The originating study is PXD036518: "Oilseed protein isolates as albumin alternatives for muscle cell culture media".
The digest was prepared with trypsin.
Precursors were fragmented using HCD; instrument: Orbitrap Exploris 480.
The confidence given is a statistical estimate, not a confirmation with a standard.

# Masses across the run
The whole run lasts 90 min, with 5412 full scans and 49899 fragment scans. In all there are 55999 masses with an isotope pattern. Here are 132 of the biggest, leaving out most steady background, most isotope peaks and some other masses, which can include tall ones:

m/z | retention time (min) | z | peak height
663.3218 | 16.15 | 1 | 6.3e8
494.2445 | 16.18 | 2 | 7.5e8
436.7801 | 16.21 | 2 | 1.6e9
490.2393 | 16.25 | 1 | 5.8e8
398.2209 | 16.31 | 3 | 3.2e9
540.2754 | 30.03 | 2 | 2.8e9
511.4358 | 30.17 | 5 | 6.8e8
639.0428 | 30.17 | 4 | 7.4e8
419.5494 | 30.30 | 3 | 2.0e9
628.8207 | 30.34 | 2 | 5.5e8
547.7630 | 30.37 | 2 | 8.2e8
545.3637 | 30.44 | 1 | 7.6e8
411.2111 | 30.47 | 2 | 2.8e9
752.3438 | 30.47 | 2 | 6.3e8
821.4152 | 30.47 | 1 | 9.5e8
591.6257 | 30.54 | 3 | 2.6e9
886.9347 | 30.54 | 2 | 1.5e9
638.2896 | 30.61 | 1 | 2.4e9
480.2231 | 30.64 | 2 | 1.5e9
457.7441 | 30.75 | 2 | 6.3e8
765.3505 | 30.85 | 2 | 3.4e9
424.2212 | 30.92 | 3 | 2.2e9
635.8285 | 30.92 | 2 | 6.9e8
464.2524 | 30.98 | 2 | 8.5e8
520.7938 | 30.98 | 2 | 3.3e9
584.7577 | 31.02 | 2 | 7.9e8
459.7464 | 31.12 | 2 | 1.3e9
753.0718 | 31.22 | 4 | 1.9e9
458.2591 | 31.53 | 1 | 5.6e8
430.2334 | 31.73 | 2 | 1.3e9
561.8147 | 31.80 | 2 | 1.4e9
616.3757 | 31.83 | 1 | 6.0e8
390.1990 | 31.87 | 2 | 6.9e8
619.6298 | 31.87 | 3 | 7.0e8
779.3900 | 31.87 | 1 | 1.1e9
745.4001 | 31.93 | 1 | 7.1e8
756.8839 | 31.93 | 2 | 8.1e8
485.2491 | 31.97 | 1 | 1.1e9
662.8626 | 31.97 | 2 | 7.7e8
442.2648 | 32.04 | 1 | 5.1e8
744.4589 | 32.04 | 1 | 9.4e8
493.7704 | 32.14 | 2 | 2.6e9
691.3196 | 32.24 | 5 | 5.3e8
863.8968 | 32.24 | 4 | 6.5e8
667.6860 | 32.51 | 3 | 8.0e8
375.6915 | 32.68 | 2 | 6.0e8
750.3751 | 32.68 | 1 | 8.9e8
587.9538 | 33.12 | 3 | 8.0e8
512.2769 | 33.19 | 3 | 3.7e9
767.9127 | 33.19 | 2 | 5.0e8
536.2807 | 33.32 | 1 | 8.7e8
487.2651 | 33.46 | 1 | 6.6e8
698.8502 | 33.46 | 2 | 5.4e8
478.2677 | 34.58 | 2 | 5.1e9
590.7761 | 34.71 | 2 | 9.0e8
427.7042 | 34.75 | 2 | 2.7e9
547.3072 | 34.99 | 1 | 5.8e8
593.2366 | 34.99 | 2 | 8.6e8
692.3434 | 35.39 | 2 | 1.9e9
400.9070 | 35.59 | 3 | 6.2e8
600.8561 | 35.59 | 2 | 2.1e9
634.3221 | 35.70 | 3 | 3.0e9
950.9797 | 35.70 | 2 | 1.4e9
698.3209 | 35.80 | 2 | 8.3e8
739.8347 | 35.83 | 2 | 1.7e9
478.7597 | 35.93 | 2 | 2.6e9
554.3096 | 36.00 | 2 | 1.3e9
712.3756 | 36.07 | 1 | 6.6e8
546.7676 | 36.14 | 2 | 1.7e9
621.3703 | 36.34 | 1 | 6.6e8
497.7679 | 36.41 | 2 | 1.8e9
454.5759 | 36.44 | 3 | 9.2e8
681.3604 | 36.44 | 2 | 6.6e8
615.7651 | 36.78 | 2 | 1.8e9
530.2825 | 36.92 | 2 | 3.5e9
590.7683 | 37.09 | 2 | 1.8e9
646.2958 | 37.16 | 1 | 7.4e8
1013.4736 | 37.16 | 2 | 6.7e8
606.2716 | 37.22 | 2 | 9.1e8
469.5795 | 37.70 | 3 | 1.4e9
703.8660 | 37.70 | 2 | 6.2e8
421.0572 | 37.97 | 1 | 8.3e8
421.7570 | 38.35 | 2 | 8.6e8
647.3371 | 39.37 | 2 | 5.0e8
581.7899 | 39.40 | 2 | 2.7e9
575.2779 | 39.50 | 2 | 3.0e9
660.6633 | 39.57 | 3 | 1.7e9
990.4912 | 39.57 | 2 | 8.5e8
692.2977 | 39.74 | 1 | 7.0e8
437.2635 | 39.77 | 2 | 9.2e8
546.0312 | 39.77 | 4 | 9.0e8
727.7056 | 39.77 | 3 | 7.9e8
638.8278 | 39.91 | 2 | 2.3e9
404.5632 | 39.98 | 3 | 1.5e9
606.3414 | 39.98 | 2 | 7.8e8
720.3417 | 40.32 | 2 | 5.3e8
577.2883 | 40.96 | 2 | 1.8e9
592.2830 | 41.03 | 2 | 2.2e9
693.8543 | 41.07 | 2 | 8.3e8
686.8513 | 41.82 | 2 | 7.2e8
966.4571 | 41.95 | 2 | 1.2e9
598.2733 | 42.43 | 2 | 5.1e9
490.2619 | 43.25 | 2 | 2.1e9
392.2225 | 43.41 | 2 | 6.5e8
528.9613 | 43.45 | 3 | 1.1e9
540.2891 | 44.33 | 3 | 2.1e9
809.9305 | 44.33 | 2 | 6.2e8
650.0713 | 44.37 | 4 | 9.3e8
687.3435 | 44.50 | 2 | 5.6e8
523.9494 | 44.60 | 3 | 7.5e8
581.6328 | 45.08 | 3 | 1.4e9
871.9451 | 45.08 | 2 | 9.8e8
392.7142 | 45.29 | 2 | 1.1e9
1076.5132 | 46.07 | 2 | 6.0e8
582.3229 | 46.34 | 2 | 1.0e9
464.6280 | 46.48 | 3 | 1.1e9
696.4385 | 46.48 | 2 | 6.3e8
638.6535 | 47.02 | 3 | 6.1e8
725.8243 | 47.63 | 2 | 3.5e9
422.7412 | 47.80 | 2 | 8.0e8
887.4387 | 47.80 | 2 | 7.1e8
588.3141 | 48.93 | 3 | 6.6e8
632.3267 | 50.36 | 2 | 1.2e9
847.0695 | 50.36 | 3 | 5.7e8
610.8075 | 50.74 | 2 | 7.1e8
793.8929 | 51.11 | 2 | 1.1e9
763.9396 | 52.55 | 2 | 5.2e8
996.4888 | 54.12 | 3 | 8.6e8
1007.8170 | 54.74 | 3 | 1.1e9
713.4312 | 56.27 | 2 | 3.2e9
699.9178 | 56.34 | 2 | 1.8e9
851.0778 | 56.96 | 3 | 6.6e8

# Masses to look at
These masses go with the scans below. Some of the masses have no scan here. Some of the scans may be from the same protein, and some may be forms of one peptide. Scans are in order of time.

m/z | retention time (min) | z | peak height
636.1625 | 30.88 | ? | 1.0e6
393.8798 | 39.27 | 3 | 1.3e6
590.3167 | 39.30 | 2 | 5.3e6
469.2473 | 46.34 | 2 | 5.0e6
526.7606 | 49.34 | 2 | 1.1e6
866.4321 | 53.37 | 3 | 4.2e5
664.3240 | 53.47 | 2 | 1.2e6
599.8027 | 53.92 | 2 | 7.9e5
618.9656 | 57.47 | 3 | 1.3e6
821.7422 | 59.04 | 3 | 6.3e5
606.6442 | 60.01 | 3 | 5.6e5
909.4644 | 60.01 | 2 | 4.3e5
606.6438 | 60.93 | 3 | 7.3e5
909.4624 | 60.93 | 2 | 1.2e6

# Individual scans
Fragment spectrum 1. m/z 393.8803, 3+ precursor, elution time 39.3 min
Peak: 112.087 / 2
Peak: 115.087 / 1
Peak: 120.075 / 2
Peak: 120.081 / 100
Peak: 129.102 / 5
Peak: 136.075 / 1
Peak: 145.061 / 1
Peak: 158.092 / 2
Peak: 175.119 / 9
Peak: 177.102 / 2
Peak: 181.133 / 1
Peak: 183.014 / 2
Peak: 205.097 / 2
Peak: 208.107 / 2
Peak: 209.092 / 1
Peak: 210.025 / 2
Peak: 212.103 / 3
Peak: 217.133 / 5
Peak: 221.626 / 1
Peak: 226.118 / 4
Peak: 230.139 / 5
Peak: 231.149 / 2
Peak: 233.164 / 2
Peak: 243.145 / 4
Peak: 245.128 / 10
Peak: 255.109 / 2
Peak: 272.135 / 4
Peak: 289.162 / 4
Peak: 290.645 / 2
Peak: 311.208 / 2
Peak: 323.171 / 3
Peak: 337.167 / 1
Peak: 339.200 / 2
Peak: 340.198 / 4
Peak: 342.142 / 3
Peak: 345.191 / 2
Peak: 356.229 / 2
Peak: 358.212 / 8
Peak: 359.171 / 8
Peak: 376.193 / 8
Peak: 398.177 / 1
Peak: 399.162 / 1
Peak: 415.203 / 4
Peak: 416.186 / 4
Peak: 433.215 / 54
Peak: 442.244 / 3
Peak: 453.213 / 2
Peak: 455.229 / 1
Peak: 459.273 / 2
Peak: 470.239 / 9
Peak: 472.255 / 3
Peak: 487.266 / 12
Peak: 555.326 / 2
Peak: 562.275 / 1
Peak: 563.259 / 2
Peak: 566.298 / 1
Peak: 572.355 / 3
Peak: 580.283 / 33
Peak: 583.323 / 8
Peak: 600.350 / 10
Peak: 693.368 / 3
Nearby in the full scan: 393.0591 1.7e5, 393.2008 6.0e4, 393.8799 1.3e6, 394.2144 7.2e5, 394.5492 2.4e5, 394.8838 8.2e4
Best hit: KNPFLFGSNR - very high, 99%
From: Beta-conglycinin alpha subunit 1 (CG-3, P0DO16)
Peak labels:
112.09  R-NH3 immonium
120.08  F immonium
145.06  int GS
158.09  y1-NH3
175.12  y1
177.10  int FG-CO
205.10  int FG
208.11  y4-H2O++
212.10  int NP
217.13  int PF-CO
226.12  b2-NH3
243.15  b2
245.13  int PF
272.14  y2-NH3
289.16  y2
290.65  y5++
323.17  b3-NH3
340.20  b3
358.21  int PFL
359.17  y3-NH3
376.19  y3
415.20  y4-H2O
416.19  y4-NH3
433.22  y4
459.27  a4
470.24  b4-NH3
472.26  int NPFL
487.27  b4
562.28  y5-H2O
563.26  y5-NH3
572.36  a5
580.28  y5
583.32  b5-NH3
600.35  b5
693.37  y6

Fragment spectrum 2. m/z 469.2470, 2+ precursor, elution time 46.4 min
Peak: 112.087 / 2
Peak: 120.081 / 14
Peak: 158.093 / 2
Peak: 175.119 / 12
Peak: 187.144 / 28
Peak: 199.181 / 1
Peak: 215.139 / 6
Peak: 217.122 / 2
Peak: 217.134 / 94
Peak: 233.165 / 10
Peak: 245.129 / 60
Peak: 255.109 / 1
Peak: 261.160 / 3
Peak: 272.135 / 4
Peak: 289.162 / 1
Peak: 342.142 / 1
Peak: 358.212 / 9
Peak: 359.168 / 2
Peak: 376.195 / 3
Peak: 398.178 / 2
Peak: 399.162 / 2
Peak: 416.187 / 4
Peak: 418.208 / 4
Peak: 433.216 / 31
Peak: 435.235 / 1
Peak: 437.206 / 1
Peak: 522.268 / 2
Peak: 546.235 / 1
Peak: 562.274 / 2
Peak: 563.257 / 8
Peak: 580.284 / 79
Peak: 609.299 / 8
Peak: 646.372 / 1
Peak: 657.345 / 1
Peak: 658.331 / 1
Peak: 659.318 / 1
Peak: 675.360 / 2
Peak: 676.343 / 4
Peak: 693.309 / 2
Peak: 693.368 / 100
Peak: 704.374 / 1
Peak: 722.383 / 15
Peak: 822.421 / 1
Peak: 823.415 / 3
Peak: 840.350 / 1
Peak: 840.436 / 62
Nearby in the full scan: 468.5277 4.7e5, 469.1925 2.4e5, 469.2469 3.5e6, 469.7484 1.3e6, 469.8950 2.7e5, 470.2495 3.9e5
Against scan 1, this peptide measures about 242.14 Da lighter. Recurring here: that scan's y1, y2, y3, y4, y5 and y6. Moved by the same mass: scan 1's b4 to 245.13 (b2 here), b5 to 358.21 (b3 here).
Best hit: PFLFGSNR - very high, 99%
From: Beta-conglycinin alpha subunit 1 (CG-3, P0DO16)
Peak labels:
112.09  R-NH3 immonium
120.08  F immonium
158.09  y1-NH3
175.12  y1
217.13  a2
233.17  int FL-CO
245.13  b2
261.16  int FL
272.14  y2-NH3
289.16  y2
358.21  b3
359.17  y3-NH3
376.20  y3
416.19  y4-NH3
433.22  y4
562.27  y5-H2O
563.26  y5-NH3
580.28  y5
675.36  y6-H2O
676.34  y6-NH3
693.37  y6
822.42  y7-H2O
823.42  y7-NH3
840.44  y7

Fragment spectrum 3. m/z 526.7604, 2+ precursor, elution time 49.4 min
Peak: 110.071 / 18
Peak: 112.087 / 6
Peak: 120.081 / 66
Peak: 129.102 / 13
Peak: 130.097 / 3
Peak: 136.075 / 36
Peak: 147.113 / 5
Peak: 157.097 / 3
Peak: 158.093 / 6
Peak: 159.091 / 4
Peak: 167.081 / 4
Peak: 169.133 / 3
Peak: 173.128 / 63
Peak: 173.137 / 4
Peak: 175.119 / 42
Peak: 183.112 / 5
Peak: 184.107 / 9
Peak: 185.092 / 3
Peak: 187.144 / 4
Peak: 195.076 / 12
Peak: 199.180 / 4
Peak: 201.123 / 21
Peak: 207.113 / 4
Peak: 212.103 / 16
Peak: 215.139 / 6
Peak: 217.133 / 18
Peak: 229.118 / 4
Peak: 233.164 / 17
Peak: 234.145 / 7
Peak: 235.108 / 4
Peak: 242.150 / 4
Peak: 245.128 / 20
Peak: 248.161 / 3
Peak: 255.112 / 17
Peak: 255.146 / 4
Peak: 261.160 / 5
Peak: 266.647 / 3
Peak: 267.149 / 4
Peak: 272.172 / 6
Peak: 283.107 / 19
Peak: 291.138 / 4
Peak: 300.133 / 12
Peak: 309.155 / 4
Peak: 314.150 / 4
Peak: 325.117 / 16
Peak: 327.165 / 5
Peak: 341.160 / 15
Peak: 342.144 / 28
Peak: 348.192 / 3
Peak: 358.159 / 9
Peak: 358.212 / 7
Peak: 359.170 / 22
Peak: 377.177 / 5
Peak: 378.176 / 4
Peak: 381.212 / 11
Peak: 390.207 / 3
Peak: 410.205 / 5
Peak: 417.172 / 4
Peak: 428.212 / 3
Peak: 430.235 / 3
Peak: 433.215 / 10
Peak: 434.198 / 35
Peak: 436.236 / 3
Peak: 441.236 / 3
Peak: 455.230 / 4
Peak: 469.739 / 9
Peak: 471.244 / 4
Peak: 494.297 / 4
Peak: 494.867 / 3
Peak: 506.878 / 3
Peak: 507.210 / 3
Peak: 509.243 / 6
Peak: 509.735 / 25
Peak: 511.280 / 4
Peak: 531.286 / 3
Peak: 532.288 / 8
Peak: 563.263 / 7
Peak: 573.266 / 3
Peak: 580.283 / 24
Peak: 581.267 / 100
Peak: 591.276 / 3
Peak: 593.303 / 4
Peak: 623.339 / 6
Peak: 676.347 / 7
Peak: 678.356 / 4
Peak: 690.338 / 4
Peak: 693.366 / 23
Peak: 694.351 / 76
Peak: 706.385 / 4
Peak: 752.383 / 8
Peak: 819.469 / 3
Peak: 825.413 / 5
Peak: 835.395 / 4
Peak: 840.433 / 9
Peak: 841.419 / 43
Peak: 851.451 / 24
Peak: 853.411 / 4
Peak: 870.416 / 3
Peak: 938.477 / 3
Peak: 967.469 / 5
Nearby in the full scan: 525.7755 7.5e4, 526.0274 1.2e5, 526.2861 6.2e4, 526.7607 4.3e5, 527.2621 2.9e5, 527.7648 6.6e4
Best hit: NPFLFGSN[+0.9840]R - very high, 99%
From: Beta-conglycinin alpha subunit 1 (CG-3, P0DO16)
Peak labels:
112.09  R-NH3 immonium
120.08  F immonium
158.09  y1-NH3
175.12  y1
184.11  a2
195.08  b2-NH3
212.10  b2
217.13  int PF-CO
233.16  int FL-CO
245.13  int PF
261.16  int FL
291.14  y5++
341.16  b3-H2O
342.14  b3-NH3
358.21  int PFL
359.17  b3
377.18  y3
417.17  y4-NH3
434.20  y4
455.23  b4-NH3
469.74  y8++
581.27  y5
676.35  b6
694.35  y6
841.42  y7
938.48  y8

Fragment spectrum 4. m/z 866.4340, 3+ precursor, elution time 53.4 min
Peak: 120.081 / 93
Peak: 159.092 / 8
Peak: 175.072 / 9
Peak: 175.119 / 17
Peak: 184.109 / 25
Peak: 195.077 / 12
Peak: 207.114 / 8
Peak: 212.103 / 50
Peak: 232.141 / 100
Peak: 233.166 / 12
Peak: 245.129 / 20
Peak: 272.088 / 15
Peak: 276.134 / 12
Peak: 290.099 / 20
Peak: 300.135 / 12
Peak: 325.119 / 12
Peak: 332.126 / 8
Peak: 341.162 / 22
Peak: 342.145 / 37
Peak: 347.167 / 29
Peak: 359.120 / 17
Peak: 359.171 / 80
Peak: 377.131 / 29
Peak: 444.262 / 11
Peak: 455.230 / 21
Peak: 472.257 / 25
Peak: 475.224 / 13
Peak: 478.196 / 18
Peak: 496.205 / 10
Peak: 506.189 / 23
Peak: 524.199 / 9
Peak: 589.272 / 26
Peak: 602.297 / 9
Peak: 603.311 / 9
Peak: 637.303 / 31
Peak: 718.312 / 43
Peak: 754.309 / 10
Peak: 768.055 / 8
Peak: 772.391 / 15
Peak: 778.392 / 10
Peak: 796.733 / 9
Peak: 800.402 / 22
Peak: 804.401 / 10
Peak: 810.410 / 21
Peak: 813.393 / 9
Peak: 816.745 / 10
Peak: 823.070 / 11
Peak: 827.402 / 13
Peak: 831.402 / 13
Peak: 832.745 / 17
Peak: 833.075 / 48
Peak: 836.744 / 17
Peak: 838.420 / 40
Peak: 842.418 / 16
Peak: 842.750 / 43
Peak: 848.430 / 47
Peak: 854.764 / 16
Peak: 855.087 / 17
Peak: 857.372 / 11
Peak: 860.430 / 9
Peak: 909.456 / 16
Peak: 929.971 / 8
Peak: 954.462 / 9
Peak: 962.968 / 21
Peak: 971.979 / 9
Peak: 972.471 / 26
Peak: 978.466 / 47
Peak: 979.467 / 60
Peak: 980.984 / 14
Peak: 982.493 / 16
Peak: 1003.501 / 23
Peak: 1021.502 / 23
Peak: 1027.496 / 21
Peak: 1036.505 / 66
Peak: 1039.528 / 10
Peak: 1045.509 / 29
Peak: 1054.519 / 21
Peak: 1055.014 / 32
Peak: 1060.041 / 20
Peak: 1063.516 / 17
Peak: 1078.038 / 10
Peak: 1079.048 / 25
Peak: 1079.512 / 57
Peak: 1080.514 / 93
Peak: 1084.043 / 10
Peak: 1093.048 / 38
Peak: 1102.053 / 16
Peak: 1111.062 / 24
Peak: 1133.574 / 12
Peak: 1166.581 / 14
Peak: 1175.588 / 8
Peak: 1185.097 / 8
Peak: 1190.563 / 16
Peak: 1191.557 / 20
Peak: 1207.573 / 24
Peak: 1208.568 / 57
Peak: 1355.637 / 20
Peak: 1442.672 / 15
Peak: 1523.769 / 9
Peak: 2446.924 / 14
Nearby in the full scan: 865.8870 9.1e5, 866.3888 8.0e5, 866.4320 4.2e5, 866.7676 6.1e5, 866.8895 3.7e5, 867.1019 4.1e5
Best hit: NPFLFGSNRFETLFK[+162.0528]NQYGR - very low, 35%
From: Beta-conglycinin alpha subunit 1 (CG-3, P0DO16), if the peptide is right
Peak labels:
120.08  F immonium
175.12  y1
184.11  a2
195.08  b2-NH3
212.10  b2
232.14  y2
341.16  b3-H2O
342.15  b3-NH3
359.17  b3
444.26  a4
455.23  b4-NH3
472.26  b4
602.30  b5-NH3
637.30  y5
827.40  b14-NH3++
860.43  precursor-H2O+++
909.46  y13-NH3++
971.98  b15-H2O++
972.47  b15-NH3++
980.98  b15++
1054.52  y16-H2O++
1055.01  y16-NH3++
1063.52  y16++
1093.05  b17-H2O++
1102.05  b17++
1111.06  y17-H2O++
1185.10  y18-NH3++
1523.77  b13

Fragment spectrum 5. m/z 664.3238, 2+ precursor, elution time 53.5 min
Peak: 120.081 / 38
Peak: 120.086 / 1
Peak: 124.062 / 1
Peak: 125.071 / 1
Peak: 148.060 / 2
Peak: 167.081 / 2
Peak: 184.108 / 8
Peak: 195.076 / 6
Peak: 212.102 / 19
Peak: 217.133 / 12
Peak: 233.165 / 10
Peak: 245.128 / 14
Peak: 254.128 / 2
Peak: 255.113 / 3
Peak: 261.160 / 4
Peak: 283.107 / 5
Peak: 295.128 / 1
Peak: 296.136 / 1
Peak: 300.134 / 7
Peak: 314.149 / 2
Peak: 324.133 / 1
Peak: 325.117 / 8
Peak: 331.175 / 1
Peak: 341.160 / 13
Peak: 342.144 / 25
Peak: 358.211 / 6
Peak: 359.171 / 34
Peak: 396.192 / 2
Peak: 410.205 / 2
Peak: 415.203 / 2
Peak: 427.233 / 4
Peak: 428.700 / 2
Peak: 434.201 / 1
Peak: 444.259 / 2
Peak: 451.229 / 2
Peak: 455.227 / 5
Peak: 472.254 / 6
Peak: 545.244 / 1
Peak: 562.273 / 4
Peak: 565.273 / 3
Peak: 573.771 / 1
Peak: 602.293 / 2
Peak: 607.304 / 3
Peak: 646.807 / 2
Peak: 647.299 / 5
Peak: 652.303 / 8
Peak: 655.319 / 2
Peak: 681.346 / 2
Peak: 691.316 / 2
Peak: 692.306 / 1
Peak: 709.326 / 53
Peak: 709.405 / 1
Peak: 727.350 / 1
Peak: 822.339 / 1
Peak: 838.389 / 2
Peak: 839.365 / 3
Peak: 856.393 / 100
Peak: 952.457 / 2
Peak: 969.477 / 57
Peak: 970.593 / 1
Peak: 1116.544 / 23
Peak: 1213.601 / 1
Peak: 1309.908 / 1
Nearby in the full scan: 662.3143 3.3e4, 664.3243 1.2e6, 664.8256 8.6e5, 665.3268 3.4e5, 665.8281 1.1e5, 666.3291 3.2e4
Against scan 3, the neutral mass is about 275.13 Da heavier. The peaks in common include that scan's b2 and b3. Moved by the same mass, divided by the ion's charge: that scan's y3 to 652.30 (y5 here), y4 to 709.33 (y6 here), y5 to 856.39 (y7 here), y5++ to 428.70 (y7++ here), y6 to 969.48 (y8 here).
Best hit: NPFLFGSNRFE - very high, 99%
From: Beta-conglycinin alpha subunit 1 (CG-3, P0DO16)
Peak labels:
120.08  F immonium
148.06  y1
184.11  a2
195.08  b2-NH3
212.10  b2
217.13  int PF-CO
233.17  int FL-CO
245.13  int PF
261.16  int FL
295.13  y2
331.18  a3
341.16  b3-H2O
342.14  b3-NH3
358.21  int PFL
359.17  b3
415.20  int GSNR
428.70  y7++
434.20  y3-NH3
444.26  a4
451.23  y3
455.23  b4-NH3
472.25  b4
565.27  y4
602.29  b5-NH3
607.30  y10++
652.30  y5
655.32  precursor-H2O++
691.32  y6-H2O
709.33  y6
838.39  y7-H2O
839.37  y7-NH3
856.39  y7
952.46  y8-NH3
969.48  y8
1116.54  y9
1213.60  y10

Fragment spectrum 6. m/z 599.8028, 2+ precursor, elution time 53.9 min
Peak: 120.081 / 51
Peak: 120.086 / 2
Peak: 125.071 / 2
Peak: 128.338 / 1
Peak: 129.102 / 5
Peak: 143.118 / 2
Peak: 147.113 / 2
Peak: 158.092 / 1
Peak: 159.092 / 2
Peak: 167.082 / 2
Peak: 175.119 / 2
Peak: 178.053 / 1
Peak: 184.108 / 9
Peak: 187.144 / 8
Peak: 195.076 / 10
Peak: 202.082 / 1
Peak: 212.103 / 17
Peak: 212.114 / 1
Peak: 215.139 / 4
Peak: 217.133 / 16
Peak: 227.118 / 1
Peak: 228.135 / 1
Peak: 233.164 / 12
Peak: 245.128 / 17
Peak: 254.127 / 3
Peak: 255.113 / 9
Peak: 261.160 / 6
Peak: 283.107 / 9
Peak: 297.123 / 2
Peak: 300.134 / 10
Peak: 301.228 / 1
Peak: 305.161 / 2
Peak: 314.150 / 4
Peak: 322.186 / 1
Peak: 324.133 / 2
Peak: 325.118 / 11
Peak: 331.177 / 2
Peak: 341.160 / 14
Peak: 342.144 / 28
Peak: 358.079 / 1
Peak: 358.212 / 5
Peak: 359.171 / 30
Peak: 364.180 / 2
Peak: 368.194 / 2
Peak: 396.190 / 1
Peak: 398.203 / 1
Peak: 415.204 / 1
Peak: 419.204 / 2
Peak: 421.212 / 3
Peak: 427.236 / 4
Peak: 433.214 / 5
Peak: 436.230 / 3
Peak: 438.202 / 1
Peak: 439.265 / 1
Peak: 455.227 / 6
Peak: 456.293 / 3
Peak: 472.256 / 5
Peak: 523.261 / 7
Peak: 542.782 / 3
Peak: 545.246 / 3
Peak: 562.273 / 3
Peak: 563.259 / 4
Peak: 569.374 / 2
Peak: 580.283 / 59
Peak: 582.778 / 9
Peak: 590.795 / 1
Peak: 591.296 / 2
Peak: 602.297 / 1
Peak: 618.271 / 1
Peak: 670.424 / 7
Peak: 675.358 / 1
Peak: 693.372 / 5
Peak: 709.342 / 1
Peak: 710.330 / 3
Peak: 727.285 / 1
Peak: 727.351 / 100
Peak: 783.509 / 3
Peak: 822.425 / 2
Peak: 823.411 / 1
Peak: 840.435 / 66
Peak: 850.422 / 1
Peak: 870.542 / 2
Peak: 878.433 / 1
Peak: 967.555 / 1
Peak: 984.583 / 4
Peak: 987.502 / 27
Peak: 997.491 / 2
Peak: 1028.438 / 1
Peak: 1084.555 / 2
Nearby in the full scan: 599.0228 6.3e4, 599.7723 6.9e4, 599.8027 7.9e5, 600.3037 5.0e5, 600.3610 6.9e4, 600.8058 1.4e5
Relative to scan 5, the neutral mass is about 129.04 Da lighter. Recurring here: scan 5's b2, b3 and b4. Shifted by that mass: that scan's y3 to 322.19 (y2 here), y4 to 436.23 (y3 here), y5 to 523.26 (y4 here), y6 to 580.28 (y5 here), y7 to 727.35 (y6 here).
Best hit: NPFLFGSNRF - very high, 99%
From: Beta-conglycinin alpha subunit 1 (CG-3, P0DO16)
Peak labels:
120.08  F immonium
184.11  a2
195.08  b2-NH3
202.08  int SN
212.10  b2
217.13  int PF-CO
233.16  int FL-CO
245.13  int PF
261.16  int FL
305.16  y2-NH3
322.19  y2
331.18  a3
341.16  b3-H2O
342.14  b3-NH3
358.21  int PFL
359.17  b3
364.18  y6++
415.20  int GSNR
419.20  y3-NH3
436.23  y3
455.23  b4-NH3
472.26  b4
523.26  y4
542.78  y9++
562.27  y5-H2O
563.26  y5-NH3
580.28  y5
590.80  precursor-H2O++
602.30  b5-NH3
709.34  y6-H2O
710.33  y6-NH3
727.35  y6
822.43  y7-H2O
823.41  y7-NH3
840.44  y7
987.50  y8
1084.56  y9

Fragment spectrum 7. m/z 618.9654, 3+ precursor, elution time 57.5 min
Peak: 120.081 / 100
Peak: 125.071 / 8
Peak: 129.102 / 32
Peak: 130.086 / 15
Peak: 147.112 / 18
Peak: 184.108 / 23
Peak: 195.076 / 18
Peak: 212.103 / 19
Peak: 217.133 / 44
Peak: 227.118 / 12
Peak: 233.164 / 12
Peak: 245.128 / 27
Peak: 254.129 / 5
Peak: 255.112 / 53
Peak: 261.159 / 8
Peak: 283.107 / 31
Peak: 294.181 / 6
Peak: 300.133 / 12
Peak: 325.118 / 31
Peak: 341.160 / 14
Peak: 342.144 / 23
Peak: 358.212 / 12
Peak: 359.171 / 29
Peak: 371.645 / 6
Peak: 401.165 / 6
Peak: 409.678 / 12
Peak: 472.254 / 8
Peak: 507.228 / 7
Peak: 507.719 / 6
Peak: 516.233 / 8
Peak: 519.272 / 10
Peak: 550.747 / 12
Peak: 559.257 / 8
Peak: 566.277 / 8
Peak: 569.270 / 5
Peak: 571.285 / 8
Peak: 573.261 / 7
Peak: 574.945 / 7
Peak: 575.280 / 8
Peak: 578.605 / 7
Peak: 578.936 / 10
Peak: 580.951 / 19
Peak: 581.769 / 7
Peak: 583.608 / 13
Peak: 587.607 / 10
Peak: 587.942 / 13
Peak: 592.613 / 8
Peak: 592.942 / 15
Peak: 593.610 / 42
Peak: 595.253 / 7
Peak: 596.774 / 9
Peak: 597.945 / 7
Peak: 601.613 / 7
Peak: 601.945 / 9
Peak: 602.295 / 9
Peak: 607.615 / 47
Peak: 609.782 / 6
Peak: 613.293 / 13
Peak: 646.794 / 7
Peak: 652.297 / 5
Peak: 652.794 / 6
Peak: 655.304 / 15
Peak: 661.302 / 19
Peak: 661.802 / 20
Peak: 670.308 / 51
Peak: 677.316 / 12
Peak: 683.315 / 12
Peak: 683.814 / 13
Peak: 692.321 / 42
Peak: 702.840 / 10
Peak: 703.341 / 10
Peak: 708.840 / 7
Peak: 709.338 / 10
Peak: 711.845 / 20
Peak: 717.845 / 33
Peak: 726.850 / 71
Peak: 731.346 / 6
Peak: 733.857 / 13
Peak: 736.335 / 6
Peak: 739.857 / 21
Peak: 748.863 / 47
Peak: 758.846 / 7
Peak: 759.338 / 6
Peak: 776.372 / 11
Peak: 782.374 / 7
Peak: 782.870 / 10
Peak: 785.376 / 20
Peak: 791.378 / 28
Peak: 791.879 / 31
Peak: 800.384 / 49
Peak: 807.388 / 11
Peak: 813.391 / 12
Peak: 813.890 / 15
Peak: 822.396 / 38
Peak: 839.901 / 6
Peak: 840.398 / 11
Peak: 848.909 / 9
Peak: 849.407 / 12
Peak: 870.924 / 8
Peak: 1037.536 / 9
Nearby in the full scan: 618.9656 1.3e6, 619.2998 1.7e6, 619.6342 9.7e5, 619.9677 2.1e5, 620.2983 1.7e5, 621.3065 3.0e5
Best hit: NPFLFGSNRFETLFK plus a calcium ion in place of two protons (+37.947 Da), site not determined - low, 40%
From: Beta-conglycinin alpha subunit 1 (CG-3, P0DO16), if the peptide is right
Peak labels:
120.08  F immonium
129.10  y1-H2O
130.09  y1-NH3
147.11  y1
184.11  a2
195.08  b2-NH3
212.10  b2
294.18  y2
341.16  b3-H2O
342.14  b3-NH3
358.21  int PFL
359.17  b3
472.25  b4
580.95  y14+++
581.77  y9-NH3++
602.30  b5-NH3
609.78  y10-H2O++
613.29  precursor-NH3+++
683.32  y11-H2O++
683.81  y11-NH3++
692.32  y11++
739.86  y12-H2O++
748.86  y12++
813.39  y13-H2O++
813.89  y13-NH3++
822.40  y13++
870.92  y14++

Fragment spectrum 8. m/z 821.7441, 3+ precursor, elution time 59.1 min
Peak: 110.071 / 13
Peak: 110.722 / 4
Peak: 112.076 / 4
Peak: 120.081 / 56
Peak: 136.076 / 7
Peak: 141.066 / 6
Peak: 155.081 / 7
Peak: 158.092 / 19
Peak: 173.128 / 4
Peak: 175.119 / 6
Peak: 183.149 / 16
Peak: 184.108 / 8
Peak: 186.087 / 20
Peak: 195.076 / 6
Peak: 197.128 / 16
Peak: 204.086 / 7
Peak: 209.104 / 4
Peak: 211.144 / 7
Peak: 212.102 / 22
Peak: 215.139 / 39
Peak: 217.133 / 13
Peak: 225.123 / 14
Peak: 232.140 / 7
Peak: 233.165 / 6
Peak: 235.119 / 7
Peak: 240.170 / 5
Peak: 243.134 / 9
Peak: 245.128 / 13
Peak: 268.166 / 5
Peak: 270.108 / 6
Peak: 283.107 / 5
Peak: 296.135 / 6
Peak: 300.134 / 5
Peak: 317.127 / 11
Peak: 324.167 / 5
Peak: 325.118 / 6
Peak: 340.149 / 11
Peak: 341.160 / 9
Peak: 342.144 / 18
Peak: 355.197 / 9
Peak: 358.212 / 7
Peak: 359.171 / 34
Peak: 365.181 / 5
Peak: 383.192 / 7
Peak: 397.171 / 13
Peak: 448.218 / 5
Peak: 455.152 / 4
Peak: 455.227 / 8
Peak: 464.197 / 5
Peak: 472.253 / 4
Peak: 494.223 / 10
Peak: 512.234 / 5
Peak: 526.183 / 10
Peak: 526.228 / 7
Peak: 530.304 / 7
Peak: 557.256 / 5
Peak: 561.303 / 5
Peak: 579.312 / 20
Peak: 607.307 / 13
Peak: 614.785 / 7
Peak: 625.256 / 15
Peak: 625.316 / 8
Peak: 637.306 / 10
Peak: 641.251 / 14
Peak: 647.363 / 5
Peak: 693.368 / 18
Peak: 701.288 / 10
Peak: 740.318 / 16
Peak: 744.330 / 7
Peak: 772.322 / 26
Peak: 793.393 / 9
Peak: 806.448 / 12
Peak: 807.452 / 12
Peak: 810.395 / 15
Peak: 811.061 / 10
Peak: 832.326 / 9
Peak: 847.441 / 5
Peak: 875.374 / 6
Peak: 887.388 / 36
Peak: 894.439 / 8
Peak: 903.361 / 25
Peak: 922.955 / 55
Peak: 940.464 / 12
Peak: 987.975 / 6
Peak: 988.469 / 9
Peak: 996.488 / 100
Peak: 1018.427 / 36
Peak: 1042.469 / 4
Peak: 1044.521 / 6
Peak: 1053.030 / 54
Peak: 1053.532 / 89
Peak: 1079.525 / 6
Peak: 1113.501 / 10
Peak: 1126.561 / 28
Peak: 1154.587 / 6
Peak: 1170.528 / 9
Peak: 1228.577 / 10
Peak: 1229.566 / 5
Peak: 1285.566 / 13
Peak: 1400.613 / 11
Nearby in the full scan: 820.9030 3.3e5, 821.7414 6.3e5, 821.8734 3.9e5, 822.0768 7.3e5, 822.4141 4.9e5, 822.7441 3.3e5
Compared with scan 5, the neutral mass is about 1135.58 Da heavier. Recurring here: that scan's b2, b3 and b4. Shifted by that mass, divided by the ion's charge: that scan's y7++ to 996.49 (y16++ here).
Best hit: NPFLFGSNRFETLFK[+27.9949]NQYGR - high, 90%
From: Beta-conglycinin alpha subunit 1 (CG-3, P0DO16)
Peak labels:
120.08  F immonium
136.08  Y immonium
158.09  y1-NH3
175.12  y1
184.11  a2
195.08  b2-NH3
197.13  int TL-H2O
212.10  b2
215.14  int TL
217.13  int PF-CO
232.14  y2
245.13  int PF
341.16  b3-H2O
342.14  b3-NH3
358.21  int PFL
359.17  b3
455.23  b4-NH3
472.25  b4
637.31  y5
793.39  y6
894.44  y14++
922.96  y15++
940.46  y7
987.98  y16-NH3++
988.47  y16-NH3++ M+1
996.49  y16++
1044.52  y17-NH3++
1053.03  y17++
1053.53  y8
1126.56  y18++
1154.59  y9

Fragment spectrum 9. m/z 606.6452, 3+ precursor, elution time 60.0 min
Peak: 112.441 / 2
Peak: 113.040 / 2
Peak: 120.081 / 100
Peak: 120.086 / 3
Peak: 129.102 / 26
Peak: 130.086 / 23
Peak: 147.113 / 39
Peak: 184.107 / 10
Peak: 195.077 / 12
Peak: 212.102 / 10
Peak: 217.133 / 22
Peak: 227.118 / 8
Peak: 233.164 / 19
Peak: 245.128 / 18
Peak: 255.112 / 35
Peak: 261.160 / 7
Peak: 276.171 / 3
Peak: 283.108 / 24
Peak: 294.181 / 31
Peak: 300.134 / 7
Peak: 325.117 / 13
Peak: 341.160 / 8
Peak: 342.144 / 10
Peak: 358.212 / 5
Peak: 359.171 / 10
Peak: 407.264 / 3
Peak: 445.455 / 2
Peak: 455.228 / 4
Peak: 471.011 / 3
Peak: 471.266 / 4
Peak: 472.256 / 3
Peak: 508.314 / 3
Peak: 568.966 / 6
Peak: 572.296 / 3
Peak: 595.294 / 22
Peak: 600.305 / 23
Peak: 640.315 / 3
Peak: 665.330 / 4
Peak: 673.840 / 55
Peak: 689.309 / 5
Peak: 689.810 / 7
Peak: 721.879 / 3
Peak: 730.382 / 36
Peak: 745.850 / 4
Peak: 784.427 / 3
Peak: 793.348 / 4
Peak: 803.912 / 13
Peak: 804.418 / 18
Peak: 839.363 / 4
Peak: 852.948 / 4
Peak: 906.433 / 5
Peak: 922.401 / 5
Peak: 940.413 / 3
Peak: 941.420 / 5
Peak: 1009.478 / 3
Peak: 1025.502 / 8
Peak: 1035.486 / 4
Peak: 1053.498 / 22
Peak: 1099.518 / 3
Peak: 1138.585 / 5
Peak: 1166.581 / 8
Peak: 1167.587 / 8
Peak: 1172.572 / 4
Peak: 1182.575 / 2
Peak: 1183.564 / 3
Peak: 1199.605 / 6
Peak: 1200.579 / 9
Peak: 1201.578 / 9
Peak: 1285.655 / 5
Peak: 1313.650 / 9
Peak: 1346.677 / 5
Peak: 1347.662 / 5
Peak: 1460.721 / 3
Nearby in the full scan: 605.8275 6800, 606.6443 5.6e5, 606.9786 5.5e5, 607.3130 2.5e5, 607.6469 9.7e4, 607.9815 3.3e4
Relative to scan 3, this peptide measures about 765.41 Da heavier. Recurring here: that scan's b2 and b3. Shifted by that mass, divided by the ion's charge: scan 3's y4 to 1199.61 (y10 here), y5 to 1346.68 (y11 here), y5++ to 673.84 (y11++ here).
Best hit: NPFLFGSN[+0.9840]RFETLFK - high, 90%
From: Beta-conglycinin alpha subunit 1 (CG-3, P0DO16)
Peak labels:
120.08  F immonium
129.10  y1-H2O
130.09  y1-NH3
147.11  y1
184.11  a2
195.08  b2-NH3
212.10  b2
217.13  int PF-CO
233.16  int FL-CO
245.13  int PF
261.16  int FL
276.17  y2-H2O
294.18  y2
341.16  b3-H2O
342.14  b3-NH3
358.21  int PFL
359.17  b3
407.26  y3
455.23  b4-NH3
472.26  b4
508.31  y4
600.31  y10++
665.33  y11-NH3++
673.84  y11++
730.38  y12++
784.43  y6
803.91  y13++
804.42  y13++ M+1
1182.58  y10-NH3
1199.61  y10
1346.68  y11

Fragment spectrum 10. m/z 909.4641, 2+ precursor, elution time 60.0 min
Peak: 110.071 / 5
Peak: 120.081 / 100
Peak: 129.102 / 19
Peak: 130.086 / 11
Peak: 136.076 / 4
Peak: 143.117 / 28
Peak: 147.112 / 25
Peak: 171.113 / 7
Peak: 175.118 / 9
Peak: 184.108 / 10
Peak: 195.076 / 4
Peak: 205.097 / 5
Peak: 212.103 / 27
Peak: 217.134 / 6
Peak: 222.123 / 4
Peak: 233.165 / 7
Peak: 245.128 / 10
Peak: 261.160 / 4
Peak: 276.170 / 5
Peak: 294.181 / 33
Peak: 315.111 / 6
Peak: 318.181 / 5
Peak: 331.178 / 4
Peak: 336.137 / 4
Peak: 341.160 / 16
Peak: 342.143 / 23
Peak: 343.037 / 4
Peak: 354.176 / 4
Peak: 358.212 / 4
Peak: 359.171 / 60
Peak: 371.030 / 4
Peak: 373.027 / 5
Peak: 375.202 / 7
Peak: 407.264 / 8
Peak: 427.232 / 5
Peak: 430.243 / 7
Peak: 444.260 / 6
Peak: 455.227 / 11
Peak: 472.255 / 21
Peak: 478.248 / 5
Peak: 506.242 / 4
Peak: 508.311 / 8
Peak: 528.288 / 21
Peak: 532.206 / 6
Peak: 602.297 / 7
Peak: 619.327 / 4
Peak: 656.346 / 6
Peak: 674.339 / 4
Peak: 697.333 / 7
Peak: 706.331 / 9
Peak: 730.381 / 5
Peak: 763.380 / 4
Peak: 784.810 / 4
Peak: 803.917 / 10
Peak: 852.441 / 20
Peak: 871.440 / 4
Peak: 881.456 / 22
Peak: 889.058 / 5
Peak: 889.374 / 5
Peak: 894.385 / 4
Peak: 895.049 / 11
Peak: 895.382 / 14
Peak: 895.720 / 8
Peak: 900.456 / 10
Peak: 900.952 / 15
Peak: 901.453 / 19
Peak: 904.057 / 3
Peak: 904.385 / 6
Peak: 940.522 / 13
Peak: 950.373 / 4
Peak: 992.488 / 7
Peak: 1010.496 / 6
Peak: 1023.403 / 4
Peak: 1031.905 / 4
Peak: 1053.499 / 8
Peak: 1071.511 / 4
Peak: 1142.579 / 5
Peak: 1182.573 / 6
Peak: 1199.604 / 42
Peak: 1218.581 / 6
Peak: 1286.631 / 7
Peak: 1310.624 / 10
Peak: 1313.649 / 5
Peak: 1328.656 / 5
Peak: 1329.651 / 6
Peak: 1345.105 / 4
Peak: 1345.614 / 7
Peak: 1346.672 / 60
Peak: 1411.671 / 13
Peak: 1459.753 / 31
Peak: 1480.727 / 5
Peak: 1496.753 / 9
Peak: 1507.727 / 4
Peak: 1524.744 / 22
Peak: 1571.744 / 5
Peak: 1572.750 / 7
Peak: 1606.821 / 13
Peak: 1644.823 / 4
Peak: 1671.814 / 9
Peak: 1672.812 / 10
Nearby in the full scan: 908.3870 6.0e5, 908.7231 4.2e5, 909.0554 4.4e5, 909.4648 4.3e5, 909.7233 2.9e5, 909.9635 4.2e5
The same neutral mass as scan 9, at another charge and at about the same time. The peaks in common include that scan's y1, y2, y3, y4, y10, y11, y12++ and y13++.
Best hit: NPFLFGSN[+0.9840]RFETLFK - very high, 99%
From: Beta-conglycinin alpha subunit 1 (CG-3, P0DO16)
Peak labels:
120.08  F immonium
129.10  y1-H2O
130.09  y1-NH3
147.11  y1
184.11  a2
195.08  b2-NH3
205.10  int FG
212.10  b2
217.13  int PF-CO
233.17  int FL-CO
245.13  int PF
261.16  int FL
276.17  y2-H2O
294.18  y2
318.18  int LFG
331.18  a3
341.16  b3-H2O
342.14  b3-NH3
358.21  int PFL
359.17  b3
407.26  y3
444.26  a4
455.23  b4-NH3
472.26  b4
508.31  y4
602.30  b5-NH3
619.33  b5
697.33  b12-H2O++
706.33  b12++
730.38  y12++
763.38  b7
803.92  y13++
852.44  y14++
900.46  precursor-H2O++
900.95  precursor-NH3++
901.45  precursor-NH3++ M+1
940.52  y7
1142.58  y9
1182.57  y10-NH3
1199.60  y10
1310.62  b11
1328.66  y11-H2O
1329.65  y11-NH3
1346.67  y11
1411.67  b12
1459.75  y12
1496.75  a13
1507.73  b13-NH3
1524.74  b13
1606.82  y13
1671.81  b14
1672.81  b14 M+1

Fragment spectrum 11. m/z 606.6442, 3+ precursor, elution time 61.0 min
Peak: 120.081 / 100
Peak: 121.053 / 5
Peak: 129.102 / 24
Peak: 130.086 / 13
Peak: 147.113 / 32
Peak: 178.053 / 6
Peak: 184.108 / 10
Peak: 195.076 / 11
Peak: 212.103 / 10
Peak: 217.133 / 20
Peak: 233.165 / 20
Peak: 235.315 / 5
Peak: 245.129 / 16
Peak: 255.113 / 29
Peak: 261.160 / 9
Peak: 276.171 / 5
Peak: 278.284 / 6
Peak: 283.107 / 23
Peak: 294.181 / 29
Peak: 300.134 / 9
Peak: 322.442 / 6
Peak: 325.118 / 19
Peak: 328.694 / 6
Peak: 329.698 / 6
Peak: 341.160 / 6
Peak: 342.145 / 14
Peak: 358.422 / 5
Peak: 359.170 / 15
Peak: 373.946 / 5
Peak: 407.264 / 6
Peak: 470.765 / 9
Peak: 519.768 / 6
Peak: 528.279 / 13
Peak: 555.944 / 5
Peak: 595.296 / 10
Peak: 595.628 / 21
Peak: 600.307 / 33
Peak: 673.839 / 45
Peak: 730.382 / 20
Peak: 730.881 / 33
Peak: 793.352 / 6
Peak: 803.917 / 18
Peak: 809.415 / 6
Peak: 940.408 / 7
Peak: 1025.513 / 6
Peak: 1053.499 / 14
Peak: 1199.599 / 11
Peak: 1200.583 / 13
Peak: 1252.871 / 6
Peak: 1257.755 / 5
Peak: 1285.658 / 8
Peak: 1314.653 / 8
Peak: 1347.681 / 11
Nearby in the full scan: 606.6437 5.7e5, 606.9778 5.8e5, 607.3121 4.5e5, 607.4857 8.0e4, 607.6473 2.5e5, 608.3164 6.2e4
Same neutral mass as scan 10, in a different charge state. Recurring here: that scan's b2, b3, y1, y2, y3, y10, y12++ and y13++.
Best hit: NPFLFGSN[+0.9840]RFETLFK - very high, 98%
From: Beta-conglycinin alpha subunit 1 (CG-3, P0DO16)
Peak labels:
120.08  F immonium
129.10  y1-H2O
130.09  y1-NH3
147.11  y1
184.11  a2
195.08  b2-NH3
212.10  b2
217.13  int PF-CO
233.17  int FL-CO
245.13  int PF
261.16  int FL
276.17  y2-H2O
294.18  y2
341.16  b3-H2O
342.15  b3-NH3
359.17  b3
407.26  y3
470.77  y7++
519.77  y8-NH3++
528.28  y8++
600.31  y10++
673.84  y11++
730.38  y12++
730.88  y12++ M+1
803.92  y13++
1199.60  y10

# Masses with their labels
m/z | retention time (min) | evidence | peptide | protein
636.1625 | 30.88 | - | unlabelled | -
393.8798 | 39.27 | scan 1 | KNPFLFGSNR | CG-3
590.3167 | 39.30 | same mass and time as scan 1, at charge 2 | KNPFLFGSNR | CG-3
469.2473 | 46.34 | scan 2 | PFLFGSNR | CG-3
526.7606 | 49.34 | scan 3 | NPFLFGSN[+0.9840]R | CG-3
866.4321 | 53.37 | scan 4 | NPFLFGSNRFETLFK[+162.0528]NQYGR (only a guess) | CG-3, if the peptide is right
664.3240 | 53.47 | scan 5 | NPFLFGSNRFE | CG-3
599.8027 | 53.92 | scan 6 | NPFLFGSNRF | CG-3
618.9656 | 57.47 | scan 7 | NPFLFGSNRFETLFK and a calcium ion in place of two protons (+37.947 Da), position not fixed by the fragments (only a guess) | CG-3, if the peptide is right
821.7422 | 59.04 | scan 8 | NPFLFGSNRFETLFK[+27.9949]NQYGR | CG-3
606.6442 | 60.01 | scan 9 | NPFLFGSN[+0.9840]RFETLFK | CG-3
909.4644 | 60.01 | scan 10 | NPFLFGSN[+0.9840]RFETLFK | CG-3
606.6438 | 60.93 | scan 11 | NPFLFGSN[+0.9840]RFETLFK | CG-3
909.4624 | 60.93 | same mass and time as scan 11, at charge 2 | NPFLFGSN[+0.9840]RFETLFK | CG-3

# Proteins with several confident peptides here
- Scans 1, 2, 3, 5, 6, 8, 9, 10 and 11: 7 peptides of Beta-conglycinin alpha subunit 1 (CG-3, P0DO16). These scans cover residues 193-213 of its 605 residues. Scans 4 and 7 may belong here too.